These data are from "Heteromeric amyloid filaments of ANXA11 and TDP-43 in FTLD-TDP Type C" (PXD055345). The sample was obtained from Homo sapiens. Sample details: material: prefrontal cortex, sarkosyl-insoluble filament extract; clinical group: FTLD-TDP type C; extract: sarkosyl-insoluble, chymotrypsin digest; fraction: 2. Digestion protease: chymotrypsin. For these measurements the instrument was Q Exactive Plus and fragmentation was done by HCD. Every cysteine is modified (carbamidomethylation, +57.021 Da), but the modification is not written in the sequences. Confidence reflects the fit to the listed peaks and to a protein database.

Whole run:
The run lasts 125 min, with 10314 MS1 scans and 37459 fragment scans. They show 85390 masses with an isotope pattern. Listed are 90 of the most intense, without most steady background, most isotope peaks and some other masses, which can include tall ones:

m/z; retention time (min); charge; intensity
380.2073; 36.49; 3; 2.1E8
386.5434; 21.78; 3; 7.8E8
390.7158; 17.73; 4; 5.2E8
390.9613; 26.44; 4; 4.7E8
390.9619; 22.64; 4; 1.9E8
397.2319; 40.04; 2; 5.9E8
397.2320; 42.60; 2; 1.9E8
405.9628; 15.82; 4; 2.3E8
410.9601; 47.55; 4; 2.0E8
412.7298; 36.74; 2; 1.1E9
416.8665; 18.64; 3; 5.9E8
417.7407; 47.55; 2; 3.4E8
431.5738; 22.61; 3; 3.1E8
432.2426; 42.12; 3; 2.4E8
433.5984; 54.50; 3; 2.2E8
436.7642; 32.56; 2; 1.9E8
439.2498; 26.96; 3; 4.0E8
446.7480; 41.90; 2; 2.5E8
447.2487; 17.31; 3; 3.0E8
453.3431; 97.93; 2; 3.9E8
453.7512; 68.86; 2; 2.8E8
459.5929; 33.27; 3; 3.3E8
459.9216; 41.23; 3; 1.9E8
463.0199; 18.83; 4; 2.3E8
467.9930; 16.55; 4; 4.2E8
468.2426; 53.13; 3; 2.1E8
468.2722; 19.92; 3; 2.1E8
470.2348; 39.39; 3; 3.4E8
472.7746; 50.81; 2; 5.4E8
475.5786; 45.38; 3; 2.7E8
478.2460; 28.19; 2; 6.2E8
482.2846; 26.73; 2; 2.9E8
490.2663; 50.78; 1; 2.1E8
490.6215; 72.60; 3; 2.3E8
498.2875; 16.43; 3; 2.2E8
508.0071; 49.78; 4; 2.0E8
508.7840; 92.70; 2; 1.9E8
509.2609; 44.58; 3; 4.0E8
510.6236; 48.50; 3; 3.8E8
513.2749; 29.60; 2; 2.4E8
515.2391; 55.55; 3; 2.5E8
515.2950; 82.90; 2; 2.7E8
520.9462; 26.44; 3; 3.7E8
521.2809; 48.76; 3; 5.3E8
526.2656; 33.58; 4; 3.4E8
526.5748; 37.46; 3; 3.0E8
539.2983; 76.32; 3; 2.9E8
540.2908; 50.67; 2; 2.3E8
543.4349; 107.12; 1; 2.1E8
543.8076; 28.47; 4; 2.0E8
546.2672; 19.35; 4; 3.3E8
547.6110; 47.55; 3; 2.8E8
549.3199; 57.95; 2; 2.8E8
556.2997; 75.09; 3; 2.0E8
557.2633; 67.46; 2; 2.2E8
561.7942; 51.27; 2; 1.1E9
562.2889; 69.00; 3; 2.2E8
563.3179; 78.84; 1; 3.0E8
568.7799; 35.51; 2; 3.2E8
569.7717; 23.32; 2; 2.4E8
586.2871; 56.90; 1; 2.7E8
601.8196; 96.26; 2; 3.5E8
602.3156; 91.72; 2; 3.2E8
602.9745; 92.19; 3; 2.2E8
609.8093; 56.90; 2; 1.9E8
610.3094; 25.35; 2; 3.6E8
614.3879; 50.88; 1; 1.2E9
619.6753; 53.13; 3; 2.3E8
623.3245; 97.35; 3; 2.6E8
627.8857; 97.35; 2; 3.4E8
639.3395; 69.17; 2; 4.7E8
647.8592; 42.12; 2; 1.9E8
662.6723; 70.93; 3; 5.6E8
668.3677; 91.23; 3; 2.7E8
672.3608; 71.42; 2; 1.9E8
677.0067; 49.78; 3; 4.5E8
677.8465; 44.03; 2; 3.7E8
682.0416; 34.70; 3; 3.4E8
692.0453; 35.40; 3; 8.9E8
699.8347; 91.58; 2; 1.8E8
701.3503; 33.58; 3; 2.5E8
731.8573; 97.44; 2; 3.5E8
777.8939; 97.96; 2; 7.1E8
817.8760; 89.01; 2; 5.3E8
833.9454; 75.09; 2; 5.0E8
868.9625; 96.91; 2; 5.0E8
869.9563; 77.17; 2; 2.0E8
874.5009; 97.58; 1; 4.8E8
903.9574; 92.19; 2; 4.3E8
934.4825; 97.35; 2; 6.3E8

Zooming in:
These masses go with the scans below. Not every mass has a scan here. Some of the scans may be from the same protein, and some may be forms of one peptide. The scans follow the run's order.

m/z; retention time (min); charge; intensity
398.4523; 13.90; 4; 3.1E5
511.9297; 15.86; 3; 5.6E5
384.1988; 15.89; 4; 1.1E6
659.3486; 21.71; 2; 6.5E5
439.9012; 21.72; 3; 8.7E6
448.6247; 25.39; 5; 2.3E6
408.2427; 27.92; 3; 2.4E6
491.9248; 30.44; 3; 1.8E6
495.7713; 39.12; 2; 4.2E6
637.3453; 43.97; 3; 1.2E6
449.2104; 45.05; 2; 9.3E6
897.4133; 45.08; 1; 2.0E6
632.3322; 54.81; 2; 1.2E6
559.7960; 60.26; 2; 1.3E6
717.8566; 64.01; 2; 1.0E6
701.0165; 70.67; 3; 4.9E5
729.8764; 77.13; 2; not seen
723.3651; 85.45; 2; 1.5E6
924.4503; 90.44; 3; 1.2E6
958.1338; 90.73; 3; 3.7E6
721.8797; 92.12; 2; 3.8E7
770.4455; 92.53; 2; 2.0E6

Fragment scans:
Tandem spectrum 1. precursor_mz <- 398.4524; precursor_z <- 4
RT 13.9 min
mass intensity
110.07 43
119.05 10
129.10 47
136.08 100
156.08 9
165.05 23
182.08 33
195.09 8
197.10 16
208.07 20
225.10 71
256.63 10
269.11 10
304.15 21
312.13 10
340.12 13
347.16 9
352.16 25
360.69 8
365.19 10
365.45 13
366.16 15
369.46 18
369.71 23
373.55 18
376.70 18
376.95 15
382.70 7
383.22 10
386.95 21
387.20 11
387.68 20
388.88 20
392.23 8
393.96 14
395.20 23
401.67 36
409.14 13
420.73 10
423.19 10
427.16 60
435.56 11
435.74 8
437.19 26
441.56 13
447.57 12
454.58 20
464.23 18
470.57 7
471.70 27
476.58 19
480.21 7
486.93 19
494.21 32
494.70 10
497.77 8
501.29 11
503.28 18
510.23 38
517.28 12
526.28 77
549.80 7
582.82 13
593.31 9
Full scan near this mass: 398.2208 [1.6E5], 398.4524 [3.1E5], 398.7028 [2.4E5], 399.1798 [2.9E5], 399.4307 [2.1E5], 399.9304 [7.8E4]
What it could be:
#1 SHSDLGKRPTKDSY (99%)
From: Myelin-associated glycoprotein (MAG, P20916)
Identified fragments:
  110.07 imm H
  136.08 imm Y
  182.08 y1
  197.10 a2
  225.10 b2
  269.11 y2
  312.13 b3
  340.12 int(HSD)
  347.16 y6-NH3^2+
  376.70 y13^4+
  376.95 y13^4+ isotope
  388.88 y10^3+
  409.14 b4-H2O
  427.16 b4
  441.56 b12^3+
  470.57 b13^3+
  497.77 y8^2+
  517.28 y9-H2O^2+
  526.28 y9^2+
  582.82 y10^2+

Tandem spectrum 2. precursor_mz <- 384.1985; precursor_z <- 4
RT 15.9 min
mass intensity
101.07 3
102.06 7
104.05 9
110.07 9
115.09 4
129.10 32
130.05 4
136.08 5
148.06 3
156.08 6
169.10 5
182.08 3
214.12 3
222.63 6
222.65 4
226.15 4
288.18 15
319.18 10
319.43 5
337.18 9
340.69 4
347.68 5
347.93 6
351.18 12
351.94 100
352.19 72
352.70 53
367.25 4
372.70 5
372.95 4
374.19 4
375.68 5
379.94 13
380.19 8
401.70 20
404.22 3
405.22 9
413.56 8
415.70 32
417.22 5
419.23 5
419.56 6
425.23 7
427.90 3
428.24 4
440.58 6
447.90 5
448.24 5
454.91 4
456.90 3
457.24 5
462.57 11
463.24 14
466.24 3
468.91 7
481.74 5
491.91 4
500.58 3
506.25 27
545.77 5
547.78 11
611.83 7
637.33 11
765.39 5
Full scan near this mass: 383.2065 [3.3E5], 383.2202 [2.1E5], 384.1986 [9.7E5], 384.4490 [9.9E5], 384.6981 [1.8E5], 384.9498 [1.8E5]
What it could be:
#1 MRRQEELRRME (99%)
From: Non-POU domain-containing octamer-binding protein (NONO, Q15233) (or a close relative)
Identified fragments:
  101.07 imm Q
  102.06 imm E
  104.05 imm M
  130.05 y1-H2O
  148.06 y1
  214.12 b3-NH3^2+
  222.63 b3^2+
  351.18 b5^2+
  352.70 y5^2+
  379.94 prec-NH3^4+
  380.19 prec-NH3^4+ isotope
  415.70 b6^2+
  417.22 y6^2+
  419.23 b9^3+
  463.24 b7-H2O^2+
  481.74 y7^2+
  545.77 y8^2+

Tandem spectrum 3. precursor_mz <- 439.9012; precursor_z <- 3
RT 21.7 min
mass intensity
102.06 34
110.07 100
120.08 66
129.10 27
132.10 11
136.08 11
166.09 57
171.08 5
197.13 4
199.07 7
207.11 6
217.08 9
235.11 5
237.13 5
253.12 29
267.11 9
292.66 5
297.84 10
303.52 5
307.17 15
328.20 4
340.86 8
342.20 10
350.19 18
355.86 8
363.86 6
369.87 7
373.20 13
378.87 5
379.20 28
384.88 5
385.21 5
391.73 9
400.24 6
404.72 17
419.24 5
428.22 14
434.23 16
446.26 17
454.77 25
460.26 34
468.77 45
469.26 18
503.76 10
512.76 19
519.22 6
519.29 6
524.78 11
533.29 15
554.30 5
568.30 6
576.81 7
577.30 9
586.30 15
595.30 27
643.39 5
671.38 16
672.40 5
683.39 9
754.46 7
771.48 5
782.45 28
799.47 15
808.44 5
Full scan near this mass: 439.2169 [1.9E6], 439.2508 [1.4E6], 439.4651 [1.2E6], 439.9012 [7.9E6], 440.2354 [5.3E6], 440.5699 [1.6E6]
What it could be:
#1 KSRTQVVHESF (99%)
From: Myelin-associated glycoprotein (MAG, P20916)
Identified fragments:
  102.06 imm E
  110.07 imm H
  120.08 imm F
  166.09 y1
  199.07 int(ES-H2O)
  217.08 int(ES)
  235.11 y2-H2O
  237.13 int(VH)
  253.12 y2
  267.11 int(HE)
  292.66 b5-NH3^2+
  342.20 b6-NH3^2+
  391.73 b7-NH3^2+
  400.24 b7^2+
  434.23 prec-NH3^3+
  460.26 b8-NH3^2+
  468.77 b8^2+
  519.22 y4
  524.78 b9-NH3^2+
  533.29 b9^2+
  568.30 b10-NH3^2+
  576.81 b10^2+
  586.30 y10-H2O^2+
  595.30 y10^2+
  683.39 b6-NH3
  771.48 a7
  782.45 b7-NH3
  799.47 b7

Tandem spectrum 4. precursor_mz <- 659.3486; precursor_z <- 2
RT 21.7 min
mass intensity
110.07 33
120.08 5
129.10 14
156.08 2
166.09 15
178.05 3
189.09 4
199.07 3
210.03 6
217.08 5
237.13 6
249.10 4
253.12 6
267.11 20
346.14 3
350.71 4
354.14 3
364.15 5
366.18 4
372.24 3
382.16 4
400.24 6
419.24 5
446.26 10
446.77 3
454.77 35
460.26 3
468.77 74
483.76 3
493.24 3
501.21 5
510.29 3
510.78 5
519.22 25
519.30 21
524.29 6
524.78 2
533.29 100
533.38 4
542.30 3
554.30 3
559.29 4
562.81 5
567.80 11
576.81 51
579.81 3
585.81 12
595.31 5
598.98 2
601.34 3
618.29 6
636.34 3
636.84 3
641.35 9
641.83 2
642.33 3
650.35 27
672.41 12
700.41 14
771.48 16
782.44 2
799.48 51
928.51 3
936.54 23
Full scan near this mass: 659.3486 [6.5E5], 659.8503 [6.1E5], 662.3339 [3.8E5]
Same neutral mass as scan 3, at another charge and at about the same time. The peaks in common include that scan's b7^2+, b8^2+, b9^2+, b10^2+, y1, y2, y4 and y10^2+.
What it could be:
#1 KSRTQVVHESF (99%)
From: Myelin-associated glycoprotein (MAG, P20916)
Identified fragments:
  110.07 imm H
  120.08 imm F
  166.09 y1
  189.09 int(ES-CO)
  199.07 int(ES-H2O)
  217.08 int(ES)
  237.13 int(VH)
  249.10 int(HE-H2O)
  253.12 y2
  267.11 int(HE)
  350.71 b6^2+
  354.14 int(HES)
  364.15 y3-H2O
  366.18 int(VHE)
  372.24 b3
  382.16 y3
  400.24 b7^2+
  460.26 b8-NH3^2+
  468.77 b8^2+
  501.21 y4-H2O
  519.22 y4
  524.29 b9-H2O^2+
  524.78 b9-NH3^2+
  533.29 b9^2+
  567.80 b10-H2O^2+
  576.81 b10^2+
  595.31 y10^2+
  601.34 b5
  618.29 y5
  650.35 prec-H2O^2+
  672.41 a6
  700.41 b6
  771.48 a7
  799.48 b7
  936.54 b8

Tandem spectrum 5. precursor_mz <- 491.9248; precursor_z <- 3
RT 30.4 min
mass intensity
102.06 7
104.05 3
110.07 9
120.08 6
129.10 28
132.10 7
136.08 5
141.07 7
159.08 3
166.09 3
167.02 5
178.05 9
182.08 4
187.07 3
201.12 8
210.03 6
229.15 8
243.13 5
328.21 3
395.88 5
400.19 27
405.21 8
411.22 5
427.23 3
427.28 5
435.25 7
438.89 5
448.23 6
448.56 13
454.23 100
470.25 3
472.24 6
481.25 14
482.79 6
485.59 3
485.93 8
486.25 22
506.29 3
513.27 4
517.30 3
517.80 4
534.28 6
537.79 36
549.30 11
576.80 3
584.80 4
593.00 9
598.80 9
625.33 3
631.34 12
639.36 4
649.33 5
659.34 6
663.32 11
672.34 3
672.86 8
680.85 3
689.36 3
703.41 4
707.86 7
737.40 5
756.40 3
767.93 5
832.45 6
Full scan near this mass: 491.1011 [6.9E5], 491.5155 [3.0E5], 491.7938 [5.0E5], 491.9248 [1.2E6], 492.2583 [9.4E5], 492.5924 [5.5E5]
What it could be:
#1 RQDLMRRQEEL (90%)
From: Non-POU domain-containing octamer-binding protein (NONO, Q15233) (or a close relative)
Identified fragments:
  102.06 imm E
  104.05 imm M
  132.10 y1
  243.13 y2-H2O
  400.19 b3
  470.25 b7-NH3^2+
  472.24 y7-H2O^2+
  481.25 y7^2+
  486.25 prec-NH3^3+
  534.28 b8-NH3^2+
  537.79 y8^2+
  598.80 b9-NH3^2+
  659.34 y10^2+
  663.32 b10-NH3^2+

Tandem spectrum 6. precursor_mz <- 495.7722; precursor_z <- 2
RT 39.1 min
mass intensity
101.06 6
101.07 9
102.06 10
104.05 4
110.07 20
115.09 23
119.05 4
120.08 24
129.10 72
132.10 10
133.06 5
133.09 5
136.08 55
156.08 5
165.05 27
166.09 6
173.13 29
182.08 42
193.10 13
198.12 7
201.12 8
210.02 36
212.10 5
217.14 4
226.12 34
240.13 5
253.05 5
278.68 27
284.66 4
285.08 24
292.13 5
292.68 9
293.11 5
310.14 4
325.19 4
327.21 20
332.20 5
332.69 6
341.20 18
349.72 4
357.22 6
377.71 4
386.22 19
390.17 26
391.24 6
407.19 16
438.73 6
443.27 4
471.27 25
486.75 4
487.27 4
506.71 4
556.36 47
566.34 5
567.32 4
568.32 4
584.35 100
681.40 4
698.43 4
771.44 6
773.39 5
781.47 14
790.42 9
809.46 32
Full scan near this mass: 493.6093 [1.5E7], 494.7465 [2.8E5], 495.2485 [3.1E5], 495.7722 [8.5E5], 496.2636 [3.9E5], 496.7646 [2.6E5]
What it could be:
#1 TVRNLPQY (99%)
From: Non-POU domain-containing octamer-binding protein (NONO, Q15233)
Identified fragments:
  101.07 imm Q
  136.08 imm Y
  173.13 a2
  182.08 y1
  198.12 int(PQ-CO)
  201.12 b2
  226.12 int(PQ)
  292.13 y2-H2O
  292.68 b5^2+
  293.11 y2-NH3
  310.14 y2
  325.19 int(NLP)
  332.20 b6-H2O^2+
  332.69 b6-NH3^2+
  341.20 b6^2+
  357.22 b3
  390.17 y3-NH3
  407.19 y3
  443.27 a4
  471.27 b4
  556.36 a5
  566.34 b5-H2O
  567.32 b5-NH3
  584.35 b5
  681.40 b6
  773.39 y6-NH3
  781.47 a7
  790.42 y6
  809.46 b7

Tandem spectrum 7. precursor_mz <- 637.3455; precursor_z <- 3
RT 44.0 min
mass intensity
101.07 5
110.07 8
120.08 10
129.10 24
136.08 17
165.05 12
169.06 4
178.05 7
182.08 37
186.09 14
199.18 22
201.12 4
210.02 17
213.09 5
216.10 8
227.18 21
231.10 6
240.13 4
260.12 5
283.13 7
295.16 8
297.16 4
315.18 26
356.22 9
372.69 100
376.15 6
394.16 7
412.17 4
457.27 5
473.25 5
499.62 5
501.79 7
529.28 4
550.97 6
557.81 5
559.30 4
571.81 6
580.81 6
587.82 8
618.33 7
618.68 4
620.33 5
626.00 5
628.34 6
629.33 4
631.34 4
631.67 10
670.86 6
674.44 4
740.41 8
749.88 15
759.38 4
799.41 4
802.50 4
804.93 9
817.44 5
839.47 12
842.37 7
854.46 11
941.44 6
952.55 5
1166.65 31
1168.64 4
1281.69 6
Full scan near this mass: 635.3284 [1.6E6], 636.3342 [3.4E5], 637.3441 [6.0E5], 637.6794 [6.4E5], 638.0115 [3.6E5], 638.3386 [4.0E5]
What it could be:
#1 GQVERAVVIVDDRGRPSG (99%)
From: Non-POU domain-containing octamer-binding protein (NONO, Q15233)
Identified fragments:
  101.07 imm Q
  169.06 b2-NH3
  186.09 b2
  260.12 y3
  315.18 y6^2+
  372.69 y7^2+
  473.25 y5
  618.33 y17^3+
  631.34 prec-H2O^3+
  631.67 prec-NH3^3+
  670.86 y13^2+
  740.41 b7
  804.93 y15-NH3^2+
  817.44 b15-NH3^2+
  839.47 b8
  842.37 y8-NH3
  854.46 y16-NH3^2+
  941.44 y9-NH3
  952.55 b9
  1166.65 b11
  1281.69 b12

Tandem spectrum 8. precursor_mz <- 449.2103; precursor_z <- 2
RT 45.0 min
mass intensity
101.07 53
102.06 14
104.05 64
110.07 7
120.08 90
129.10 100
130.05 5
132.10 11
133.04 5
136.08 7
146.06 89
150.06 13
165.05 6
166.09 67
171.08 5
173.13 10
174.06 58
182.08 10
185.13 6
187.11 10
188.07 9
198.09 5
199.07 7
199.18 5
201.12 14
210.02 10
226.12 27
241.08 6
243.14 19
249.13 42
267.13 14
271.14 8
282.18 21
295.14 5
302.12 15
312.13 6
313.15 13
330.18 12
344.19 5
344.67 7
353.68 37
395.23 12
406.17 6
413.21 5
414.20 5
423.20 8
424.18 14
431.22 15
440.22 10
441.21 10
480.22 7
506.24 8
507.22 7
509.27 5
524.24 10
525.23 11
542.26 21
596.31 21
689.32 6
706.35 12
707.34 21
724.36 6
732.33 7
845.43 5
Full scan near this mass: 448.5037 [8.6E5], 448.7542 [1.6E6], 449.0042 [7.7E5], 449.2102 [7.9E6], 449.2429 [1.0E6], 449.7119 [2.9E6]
What it could be:
#1 (ac)-MQSNKTF (99%)
From: Non-POU domain-containing octamer-binding protein (NONO, Q15233)
Identified fragments:
  101.07 imm Q
  104.05 imm M
  120.08 imm F
  146.06 a1
  166.09 y1
  174.06 b1
  243.14 int(NK)
  249.13 y2-H2O
  267.13 y2
  302.12 b2
  330.18 int(SNK)
  344.19 int(NKT)
  353.68 y6-H2O^2+
  395.23 y3
  431.22 int(SNKT)
  509.27 y4
  596.31 y5
  706.35 y6-H2O
  707.34 y6-NH3
  724.36 y6
  732.33 b6

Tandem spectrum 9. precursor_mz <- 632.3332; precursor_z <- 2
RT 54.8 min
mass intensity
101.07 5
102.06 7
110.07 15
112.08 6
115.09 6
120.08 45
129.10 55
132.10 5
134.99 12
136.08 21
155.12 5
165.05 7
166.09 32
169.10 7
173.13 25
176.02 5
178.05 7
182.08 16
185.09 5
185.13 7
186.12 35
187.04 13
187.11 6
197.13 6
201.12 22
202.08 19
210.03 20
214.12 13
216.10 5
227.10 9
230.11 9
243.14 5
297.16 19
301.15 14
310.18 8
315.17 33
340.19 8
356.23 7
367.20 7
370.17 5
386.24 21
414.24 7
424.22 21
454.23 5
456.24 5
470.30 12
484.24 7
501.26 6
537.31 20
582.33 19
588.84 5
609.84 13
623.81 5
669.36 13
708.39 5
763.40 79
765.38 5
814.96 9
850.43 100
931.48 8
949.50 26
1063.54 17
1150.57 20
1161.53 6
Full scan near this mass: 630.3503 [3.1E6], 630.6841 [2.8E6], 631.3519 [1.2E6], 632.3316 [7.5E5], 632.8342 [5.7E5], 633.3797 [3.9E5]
What it could be:
#1 LSNVSPELGGKY (99%)
From: Myelin-associated glycoprotein (MAG, P20916)
Identified fragments:
  102.06 imm E
  136.08 imm Y
  169.10 int(VS-H2O)
  173.13 a2
  182.08 y1
  185.09 int(SP)
  186.12 int(GK)
  187.11 int(VS)
  201.12 b2
  202.08 int(SN)
  214.12 int(NV)
  227.10 int(PE)
  243.14 int(GGK)
  297.16 b3-H2O
  301.15 int(SNV)
  310.18 y2
  315.17 b3
  340.19 int(PEL)
  356.23 int(LGGK)
  367.20 y3
  386.24 a4
  414.24 b4
  424.22 y4
  454.23 int(PELGG)
  484.24 b5-NH3
  501.26 b5
  537.31 y5
  582.33 int(PELGGK)
  763.40 y7
  850.43 y8
  949.50 y9
  1063.54 y10
  1150.57 y11

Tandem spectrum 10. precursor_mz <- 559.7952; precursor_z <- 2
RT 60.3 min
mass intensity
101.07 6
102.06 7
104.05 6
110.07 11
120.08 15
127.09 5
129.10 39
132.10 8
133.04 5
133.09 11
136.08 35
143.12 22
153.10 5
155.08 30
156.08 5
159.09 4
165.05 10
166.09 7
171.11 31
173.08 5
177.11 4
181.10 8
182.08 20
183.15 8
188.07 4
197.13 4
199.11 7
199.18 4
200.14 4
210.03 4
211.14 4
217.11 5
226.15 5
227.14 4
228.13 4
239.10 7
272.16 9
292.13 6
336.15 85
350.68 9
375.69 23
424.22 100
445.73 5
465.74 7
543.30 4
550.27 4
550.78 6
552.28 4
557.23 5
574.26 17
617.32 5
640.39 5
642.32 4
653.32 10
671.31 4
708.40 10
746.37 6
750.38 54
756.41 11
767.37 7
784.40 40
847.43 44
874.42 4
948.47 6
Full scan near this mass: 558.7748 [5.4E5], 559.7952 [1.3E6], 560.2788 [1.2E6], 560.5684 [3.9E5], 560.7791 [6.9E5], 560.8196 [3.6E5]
What it could be:
#1 GLTPPTTERF (99%)
From: Non-POU domain-containing octamer-binding protein (NONO, Q15233)
Identified fragments:
  102.06 imm E
  120.08 imm F
  143.12 a2
  153.10 b2-H2O
  166.09 y1
  171.11 b2
  181.10 int(TP-H2O)
  199.11 int(TP)
  272.16 b3
  375.69 y6^2+
  424.22 y7^2+
  465.74 y8-H2O^2+
  552.28 y4
  653.32 y5
  750.38 y6
  847.43 y7
  948.47 y8

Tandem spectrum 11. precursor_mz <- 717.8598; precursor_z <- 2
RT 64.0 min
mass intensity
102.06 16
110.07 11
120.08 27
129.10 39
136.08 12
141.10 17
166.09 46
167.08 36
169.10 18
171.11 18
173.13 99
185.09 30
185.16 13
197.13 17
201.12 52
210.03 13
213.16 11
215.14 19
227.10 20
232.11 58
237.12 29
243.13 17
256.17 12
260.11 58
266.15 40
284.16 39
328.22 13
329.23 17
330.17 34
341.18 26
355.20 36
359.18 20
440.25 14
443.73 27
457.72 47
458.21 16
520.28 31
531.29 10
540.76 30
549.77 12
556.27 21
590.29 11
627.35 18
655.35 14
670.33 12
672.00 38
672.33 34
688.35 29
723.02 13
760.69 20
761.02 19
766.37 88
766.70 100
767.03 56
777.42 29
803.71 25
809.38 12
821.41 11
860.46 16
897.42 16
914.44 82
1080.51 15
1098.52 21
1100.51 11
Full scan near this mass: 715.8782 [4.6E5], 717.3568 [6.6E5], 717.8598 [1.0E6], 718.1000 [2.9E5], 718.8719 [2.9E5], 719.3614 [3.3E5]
What it could be:
#1 CVVKSNPEPSVAF isolated at M+1 (99%)
From: Myelin-associated glycoprotein (MAG, P20916)
Identified fragments:
  102.06 imm E
  120.08 imm F
  166.09 y1
  232.11 a2
  237.12 y2
  260.11 b2
  266.15 int(PSV-H2O)
  284.16 int(PSV)
  355.20 int(PSVA)
  359.18 b3
  457.72 b8^2+
  520.28 y5
  540.76 b10-H2O^2+
  549.77 b10^2+
  590.29 b11-H2O^2+
  670.33 b6-H2O
  688.35 b6
  897.42 b8-NH3
  914.44 b8
  1080.51 b10-H2O
  1098.52 b10

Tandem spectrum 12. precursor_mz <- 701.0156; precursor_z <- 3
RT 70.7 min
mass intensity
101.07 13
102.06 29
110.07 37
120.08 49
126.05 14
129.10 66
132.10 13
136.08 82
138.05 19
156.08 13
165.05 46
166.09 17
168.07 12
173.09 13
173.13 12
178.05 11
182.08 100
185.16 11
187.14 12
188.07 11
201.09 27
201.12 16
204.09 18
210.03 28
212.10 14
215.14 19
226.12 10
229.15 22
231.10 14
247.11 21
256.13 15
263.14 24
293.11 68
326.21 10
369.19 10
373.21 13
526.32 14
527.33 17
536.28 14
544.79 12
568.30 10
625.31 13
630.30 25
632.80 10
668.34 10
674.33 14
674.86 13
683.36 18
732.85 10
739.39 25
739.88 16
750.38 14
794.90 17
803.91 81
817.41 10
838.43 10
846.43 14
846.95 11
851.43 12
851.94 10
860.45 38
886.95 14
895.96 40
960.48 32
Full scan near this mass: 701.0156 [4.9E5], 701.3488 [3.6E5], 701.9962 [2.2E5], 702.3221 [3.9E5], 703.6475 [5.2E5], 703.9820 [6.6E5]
What it could be:
#1 GKRPTKDSYTLTEELAEY (90%)
From: Myelin-associated glycoprotein (MAG, P20916)
Identified fragments:
  102.06 imm E
  136.08 imm Y
  182.08 y1
  293.11 y2-H2O
  674.86 b12^2+
  739.39 b13^2+
  794.90 b14-H2O^2+
  803.91 b14^2+
  851.94 b15-NH3^2+
  860.45 b15^2+
  886.95 b16-H2O^2+
  895.96 b16^2+
  960.48 b17^2+

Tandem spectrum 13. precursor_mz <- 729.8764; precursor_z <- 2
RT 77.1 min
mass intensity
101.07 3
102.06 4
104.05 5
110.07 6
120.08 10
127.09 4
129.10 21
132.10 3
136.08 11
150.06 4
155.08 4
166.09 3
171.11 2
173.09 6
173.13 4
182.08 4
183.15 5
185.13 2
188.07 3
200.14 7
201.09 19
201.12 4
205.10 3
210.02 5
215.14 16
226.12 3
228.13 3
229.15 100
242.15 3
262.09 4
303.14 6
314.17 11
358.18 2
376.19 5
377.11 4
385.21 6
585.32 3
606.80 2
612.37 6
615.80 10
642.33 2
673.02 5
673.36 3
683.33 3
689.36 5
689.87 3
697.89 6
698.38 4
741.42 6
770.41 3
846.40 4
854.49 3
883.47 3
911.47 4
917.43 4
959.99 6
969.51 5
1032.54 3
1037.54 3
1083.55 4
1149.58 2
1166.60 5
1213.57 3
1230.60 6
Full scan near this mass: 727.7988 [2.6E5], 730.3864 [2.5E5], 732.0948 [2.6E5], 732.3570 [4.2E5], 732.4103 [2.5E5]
What it could be:
#1 AEIAKVELDNM(ox)PL (99%)
From: Non-POU domain-containing octamer-binding protein (NONO, Q15233)
Identified fragments:
  102.06 imm E
  104.05 imm M
  132.10 y1
  173.09 a2
  185.13 int(IA)
  200.14 int(AK)
  201.09 b2
  229.15 y2
  262.09 int(NM(ox))
  314.17 b3
  358.18 y3-H2O
  376.19 y3
  377.11 int(DNM(ox))
  385.21 b4
  606.80 b11-H2O^2+
  612.37 b6
  615.80 b11^2+
  741.42 b7
  854.49 b8
  969.51 b9
  1083.55 b10
  1166.60 b11-CH4SO
  1213.57 b11-NH3
  1230.60 b11

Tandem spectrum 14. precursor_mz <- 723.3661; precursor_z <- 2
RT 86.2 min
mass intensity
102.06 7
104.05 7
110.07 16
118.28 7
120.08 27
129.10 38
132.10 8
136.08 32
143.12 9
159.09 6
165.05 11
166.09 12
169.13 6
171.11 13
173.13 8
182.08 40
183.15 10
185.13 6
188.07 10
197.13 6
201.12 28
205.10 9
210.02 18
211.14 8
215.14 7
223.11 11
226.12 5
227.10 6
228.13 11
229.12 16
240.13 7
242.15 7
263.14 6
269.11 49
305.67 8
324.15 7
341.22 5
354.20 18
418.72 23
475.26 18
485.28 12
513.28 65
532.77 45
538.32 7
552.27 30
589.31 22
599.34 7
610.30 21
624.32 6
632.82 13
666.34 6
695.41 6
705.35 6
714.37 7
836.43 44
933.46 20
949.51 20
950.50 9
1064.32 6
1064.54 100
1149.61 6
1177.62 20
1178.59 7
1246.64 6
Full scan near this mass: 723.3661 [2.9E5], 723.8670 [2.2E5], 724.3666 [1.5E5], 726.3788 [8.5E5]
What it could be:
#1 GLRGEPPELDLSY (99%)
From: Myelin-associated glycoprotein (MAG, P20916)
Identified fragments:
  102.06 imm E
  136.08 imm Y
  143.12 a2
  171.11 b2
  173.13 int(LS-CO)
  182.08 y1
  201.12 int(LS)
  227.10 int(EP)
  229.12 int(LD)
  269.11 y2
  305.67 b6^2+
  324.15 int(EPP)
  354.20 b7^2+
  418.72 b8^2+
  475.26 b9^2+
  485.28 a5
  513.28 b5
  532.77 b10^2+
  552.27 int(PPELD)
  589.31 b11^2+
  632.82 b12^2+
  714.37 prec-H2O^2+
  836.43 b8
  933.46 y8
  949.51 b9
  1064.54 b10
  1177.62 b11
  1246.64 b12-H2O

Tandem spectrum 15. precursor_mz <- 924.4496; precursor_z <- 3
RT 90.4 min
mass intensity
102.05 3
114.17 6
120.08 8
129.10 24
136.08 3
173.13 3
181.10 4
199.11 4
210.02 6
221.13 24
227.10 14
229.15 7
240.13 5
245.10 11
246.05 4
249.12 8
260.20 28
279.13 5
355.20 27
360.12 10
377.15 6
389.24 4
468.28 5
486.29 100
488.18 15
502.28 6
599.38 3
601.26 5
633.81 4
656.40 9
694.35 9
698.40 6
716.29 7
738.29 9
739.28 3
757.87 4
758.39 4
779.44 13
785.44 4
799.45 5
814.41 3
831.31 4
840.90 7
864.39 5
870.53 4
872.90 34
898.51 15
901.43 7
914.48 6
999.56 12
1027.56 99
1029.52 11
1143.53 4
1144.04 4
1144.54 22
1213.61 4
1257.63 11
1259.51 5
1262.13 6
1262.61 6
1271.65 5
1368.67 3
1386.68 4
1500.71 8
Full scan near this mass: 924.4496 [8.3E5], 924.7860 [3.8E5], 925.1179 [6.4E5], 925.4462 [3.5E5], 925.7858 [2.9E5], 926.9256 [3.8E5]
What it could be:
#1 TFPRPVTVEPM(ox)DQLDDEEGLPEKL (98%)
From: Non-POU domain-containing octamer-binding protein (NONO, Q15233)
Identified fragments:
  102.05 imm E
  120.08 imm F
  199.11 int(EP-CO)
  221.13 a2
  227.10 int(EP)
  245.10 int(PM(ox))
  249.12 b2
  260.20 y2
  355.20 int(PEK)
  360.12 int(PM(ox)D)
  389.24 y3
  468.28 y4-H2O
  486.29 y4
  488.18 int(PM(ox)DQ)
  502.28 b4
  599.38 y5
  656.40 y6
  698.40 b6
  757.87 b13^2+
  785.44 y7
  799.45 b7
  814.41 b14^2+
  840.90 y15-CH4SO^2+
  864.39 y15-NH3^2+
  872.90 y15^2+
  898.51 b8
  914.48 y8
  999.56 a9
  1027.56 b9
  1029.52 y9
  1143.53 b20^2+
  1144.54 y10
  1213.61 y21^2+
  1257.63 y11
  1262.13 y22^2+
  1271.65 b11
  1368.67 b12-H2O
  1386.68 b12
  1500.71 y13

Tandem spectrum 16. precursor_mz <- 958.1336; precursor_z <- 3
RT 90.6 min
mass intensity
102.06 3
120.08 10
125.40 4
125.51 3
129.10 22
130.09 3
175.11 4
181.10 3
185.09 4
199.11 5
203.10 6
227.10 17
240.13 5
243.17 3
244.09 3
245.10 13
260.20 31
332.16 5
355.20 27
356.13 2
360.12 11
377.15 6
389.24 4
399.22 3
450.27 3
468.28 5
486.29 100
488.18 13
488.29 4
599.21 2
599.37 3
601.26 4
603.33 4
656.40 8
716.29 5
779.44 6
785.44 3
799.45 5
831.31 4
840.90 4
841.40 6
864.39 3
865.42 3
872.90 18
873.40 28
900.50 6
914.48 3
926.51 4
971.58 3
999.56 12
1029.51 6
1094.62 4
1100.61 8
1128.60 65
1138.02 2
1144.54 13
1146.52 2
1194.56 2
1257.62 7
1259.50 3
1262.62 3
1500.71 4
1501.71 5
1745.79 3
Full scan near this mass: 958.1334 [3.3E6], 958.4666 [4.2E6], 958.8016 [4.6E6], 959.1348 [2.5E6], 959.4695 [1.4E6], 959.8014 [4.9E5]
Against scan 15, this peptide measures about 101.05 Da heavier. The peaks in common include scan 15's y6, y7, y8, y9, y10, y11, y13 and y15^2+. Shifted by that mass: scan 15's b4 to 603.33 (b5 here), b6 to 799.45 (b7 here), b7 to 900.50 (b8 here), b8 to 999.56 (b9 here), b9 to 1128.60 (b10 here).
What it could be:
#1 TTFPRPVTVEPM(ox)DQLDDEEGLPEKL (99%)
From: Non-POU domain-containing octamer-binding protein (NONO, Q15233)
Identified fragments:
  102.06 imm E
  120.08 imm F
  175.11 a2
  185.09 b2-H2O
  199.11 int(EP-CO)
  203.10 b2
  227.10 int(EP)
  243.17 y2-NH3
  244.09 int(DQ)
  245.10 int(PM(ox))
  260.20 y2
  332.16 b3-H2O
  355.20 int(PEK)
  360.12 int(PM(ox)D)
  389.24 y3
  468.28 y4-H2O
  486.29 y4
  488.18 int(PM(ox)DQ)
  599.37 y5
  601.26 int(PM(ox)DQL)
  603.33 b5
  656.40 y6
  716.29 int(PM(ox)DQLD)
  785.44 y7
  799.45 b7
  840.90 y15-CH4SO^2+
  841.40 y15-CH4SO^2+ isotope
  864.39 y15-NH3^2+
  872.90 y15^2+
  873.40 y15^2+ isotope
  900.50 b8
  914.48 y8
  999.56 b9
  1029.51 y9
  1100.61 a10
  1128.60 b10
  1144.54 y10
  1257.62 y11
  1500.71 y13
  1501.71 y13 isotope

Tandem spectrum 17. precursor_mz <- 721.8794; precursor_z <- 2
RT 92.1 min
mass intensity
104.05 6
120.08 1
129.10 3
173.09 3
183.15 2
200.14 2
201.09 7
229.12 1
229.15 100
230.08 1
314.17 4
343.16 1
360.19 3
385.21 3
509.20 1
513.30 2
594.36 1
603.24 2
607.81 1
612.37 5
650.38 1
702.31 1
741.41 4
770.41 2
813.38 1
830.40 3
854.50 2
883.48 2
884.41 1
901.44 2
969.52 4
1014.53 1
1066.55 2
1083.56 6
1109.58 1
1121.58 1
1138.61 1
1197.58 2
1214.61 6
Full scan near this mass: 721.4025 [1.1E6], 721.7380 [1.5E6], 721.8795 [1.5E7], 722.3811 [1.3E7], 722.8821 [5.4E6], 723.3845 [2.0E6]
Against scan 13, this peptide measures about 15.99 Da lighter. Recurring here: scan 13's b3, b4, b6, b7, b8, b9, b10 and y2. Moved by the same mass, divided by the ion's charge: scan 13's b11 to 1214.61, b11^2+ to 607.81, y3 to 360.19.
What it could be:
#1 AEIAKVELDNMPL (99%)
From: Non-POU domain-containing octamer-binding protein (NONO, Q15233)
Identified fragments:
  104.05 imm M
  173.09 a2
  200.14 int(AK)
  201.09 b2
  229.12 int(VE)
  229.15 y2
  230.08 int(DN)
  314.17 b3
  343.16 int(LDN)
  360.19 y3
  385.21 b4
  513.30 b5
  594.36 b6-H2O
  607.81 b11^2+
  612.37 b6
  741.41 b7
  813.38 y7-H2O
  854.50 b8
  969.52 b9
  1066.55 b10-NH3
  1083.56 b10
  1197.58 b11-NH3
  1214.61 b11

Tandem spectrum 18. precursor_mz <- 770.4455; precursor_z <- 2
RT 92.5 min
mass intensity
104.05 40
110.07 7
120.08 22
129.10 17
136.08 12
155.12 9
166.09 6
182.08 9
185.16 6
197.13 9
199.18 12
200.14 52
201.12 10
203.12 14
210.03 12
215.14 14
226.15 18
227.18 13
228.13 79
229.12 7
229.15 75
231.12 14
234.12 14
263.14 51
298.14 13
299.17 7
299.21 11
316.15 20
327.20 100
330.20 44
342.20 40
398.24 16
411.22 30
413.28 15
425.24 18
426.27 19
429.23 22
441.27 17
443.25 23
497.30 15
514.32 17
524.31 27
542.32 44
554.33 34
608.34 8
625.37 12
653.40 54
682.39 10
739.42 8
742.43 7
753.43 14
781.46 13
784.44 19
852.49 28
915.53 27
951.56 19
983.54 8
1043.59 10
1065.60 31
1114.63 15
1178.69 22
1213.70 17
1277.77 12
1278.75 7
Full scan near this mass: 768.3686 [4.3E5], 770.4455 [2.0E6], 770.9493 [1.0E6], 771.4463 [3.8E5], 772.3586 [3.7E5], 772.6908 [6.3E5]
What it could be:
#1 NLVVAGAPKSQIVML (99%)
From: Polyribonucleotide nucleotidyltransferase 1, mitochondrial (PNPT1, Q8TCS8)
Identified fragments:
  104.05 imm M
  200.14 a2
  203.12 int(VM-CO)
  226.15 int(PK)
  228.13 b2
  231.12 int(VM)
  263.14 y2
  299.17 int(VAGA)
  299.21 a3
  327.20 b3
  426.27 b4
  497.30 b5
  524.31 b11-H2O^2+
  554.33 b6
  608.34 b7-NH3
  625.37 b7
  653.40 int(PKSQIV)
  915.53 y8
  1043.59 y10
  1065.60 b11
  1114.63 y11
  1178.69 b12
  1213.70 y12
  1277.77 b13

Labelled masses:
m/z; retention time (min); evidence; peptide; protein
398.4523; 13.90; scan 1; SHSDLGKRPTKDSY; MAG
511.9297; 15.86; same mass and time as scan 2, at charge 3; MRRQEELRRME; NONO (or a close relative)
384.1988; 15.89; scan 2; MRRQEELRRME; NONO (or a close relative)
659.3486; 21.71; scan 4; KSRTQVVHESF; MAG
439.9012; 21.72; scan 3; KSRTQVVHESF; MAG
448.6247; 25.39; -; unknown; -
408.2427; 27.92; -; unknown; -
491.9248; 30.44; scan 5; RQDLMRRQEEL; NONO (or a close relative)
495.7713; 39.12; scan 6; TVRNLPQY; NONO
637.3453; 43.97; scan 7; GQVERAVVIVDDRGRPSG; NONO
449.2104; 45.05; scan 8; (ac)-MQSNKTF; NONO
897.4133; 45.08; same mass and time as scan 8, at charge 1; (ac)-MQSNKTF; NONO
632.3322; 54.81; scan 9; LSNVSPELGGKY; MAG
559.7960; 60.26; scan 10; GLTPPTTERF; NONO
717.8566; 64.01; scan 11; CVVKSNPEPSVAF isolated at M+1; MAG
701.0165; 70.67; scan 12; GKRPTKDSYTLTEELAEY; MAG
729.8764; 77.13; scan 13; AEIAKVELDNM(ox)PL; NONO
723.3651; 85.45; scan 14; GLRGEPPELDLSY; MAG
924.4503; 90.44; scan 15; TFPRPVTVEPM(ox)DQLDDEEGLPEKL; NONO
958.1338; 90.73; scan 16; TTFPRPVTVEPM(ox)DQLDDEEGLPEKL; NONO
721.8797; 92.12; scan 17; AEIAKVELDNMPL; NONO
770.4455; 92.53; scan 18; NLVVAGAPKSQIVML; PNPT1

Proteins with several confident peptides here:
- Scans 1, 3, 4, 9, 11, 12 and 14: 6 peptides of Myelin-associated glycoprotein (MAG, P20916). These scans cover residues 75-85, 104-115, 432-444 and 585-620 of its 626 residues.
- Scans 2, 5, 6, 7, 8, 10, 13, 15, 16 and 17: 9 peptides of Non-POU domain-containing octamer-binding protein (NONO, Q15233). These scans cover residues 1-7, 122-134, 151-158, 172-189, 216-240, 313-327 and 426-435 of its 471 residues. 2 of the peptides could also come from a close relative.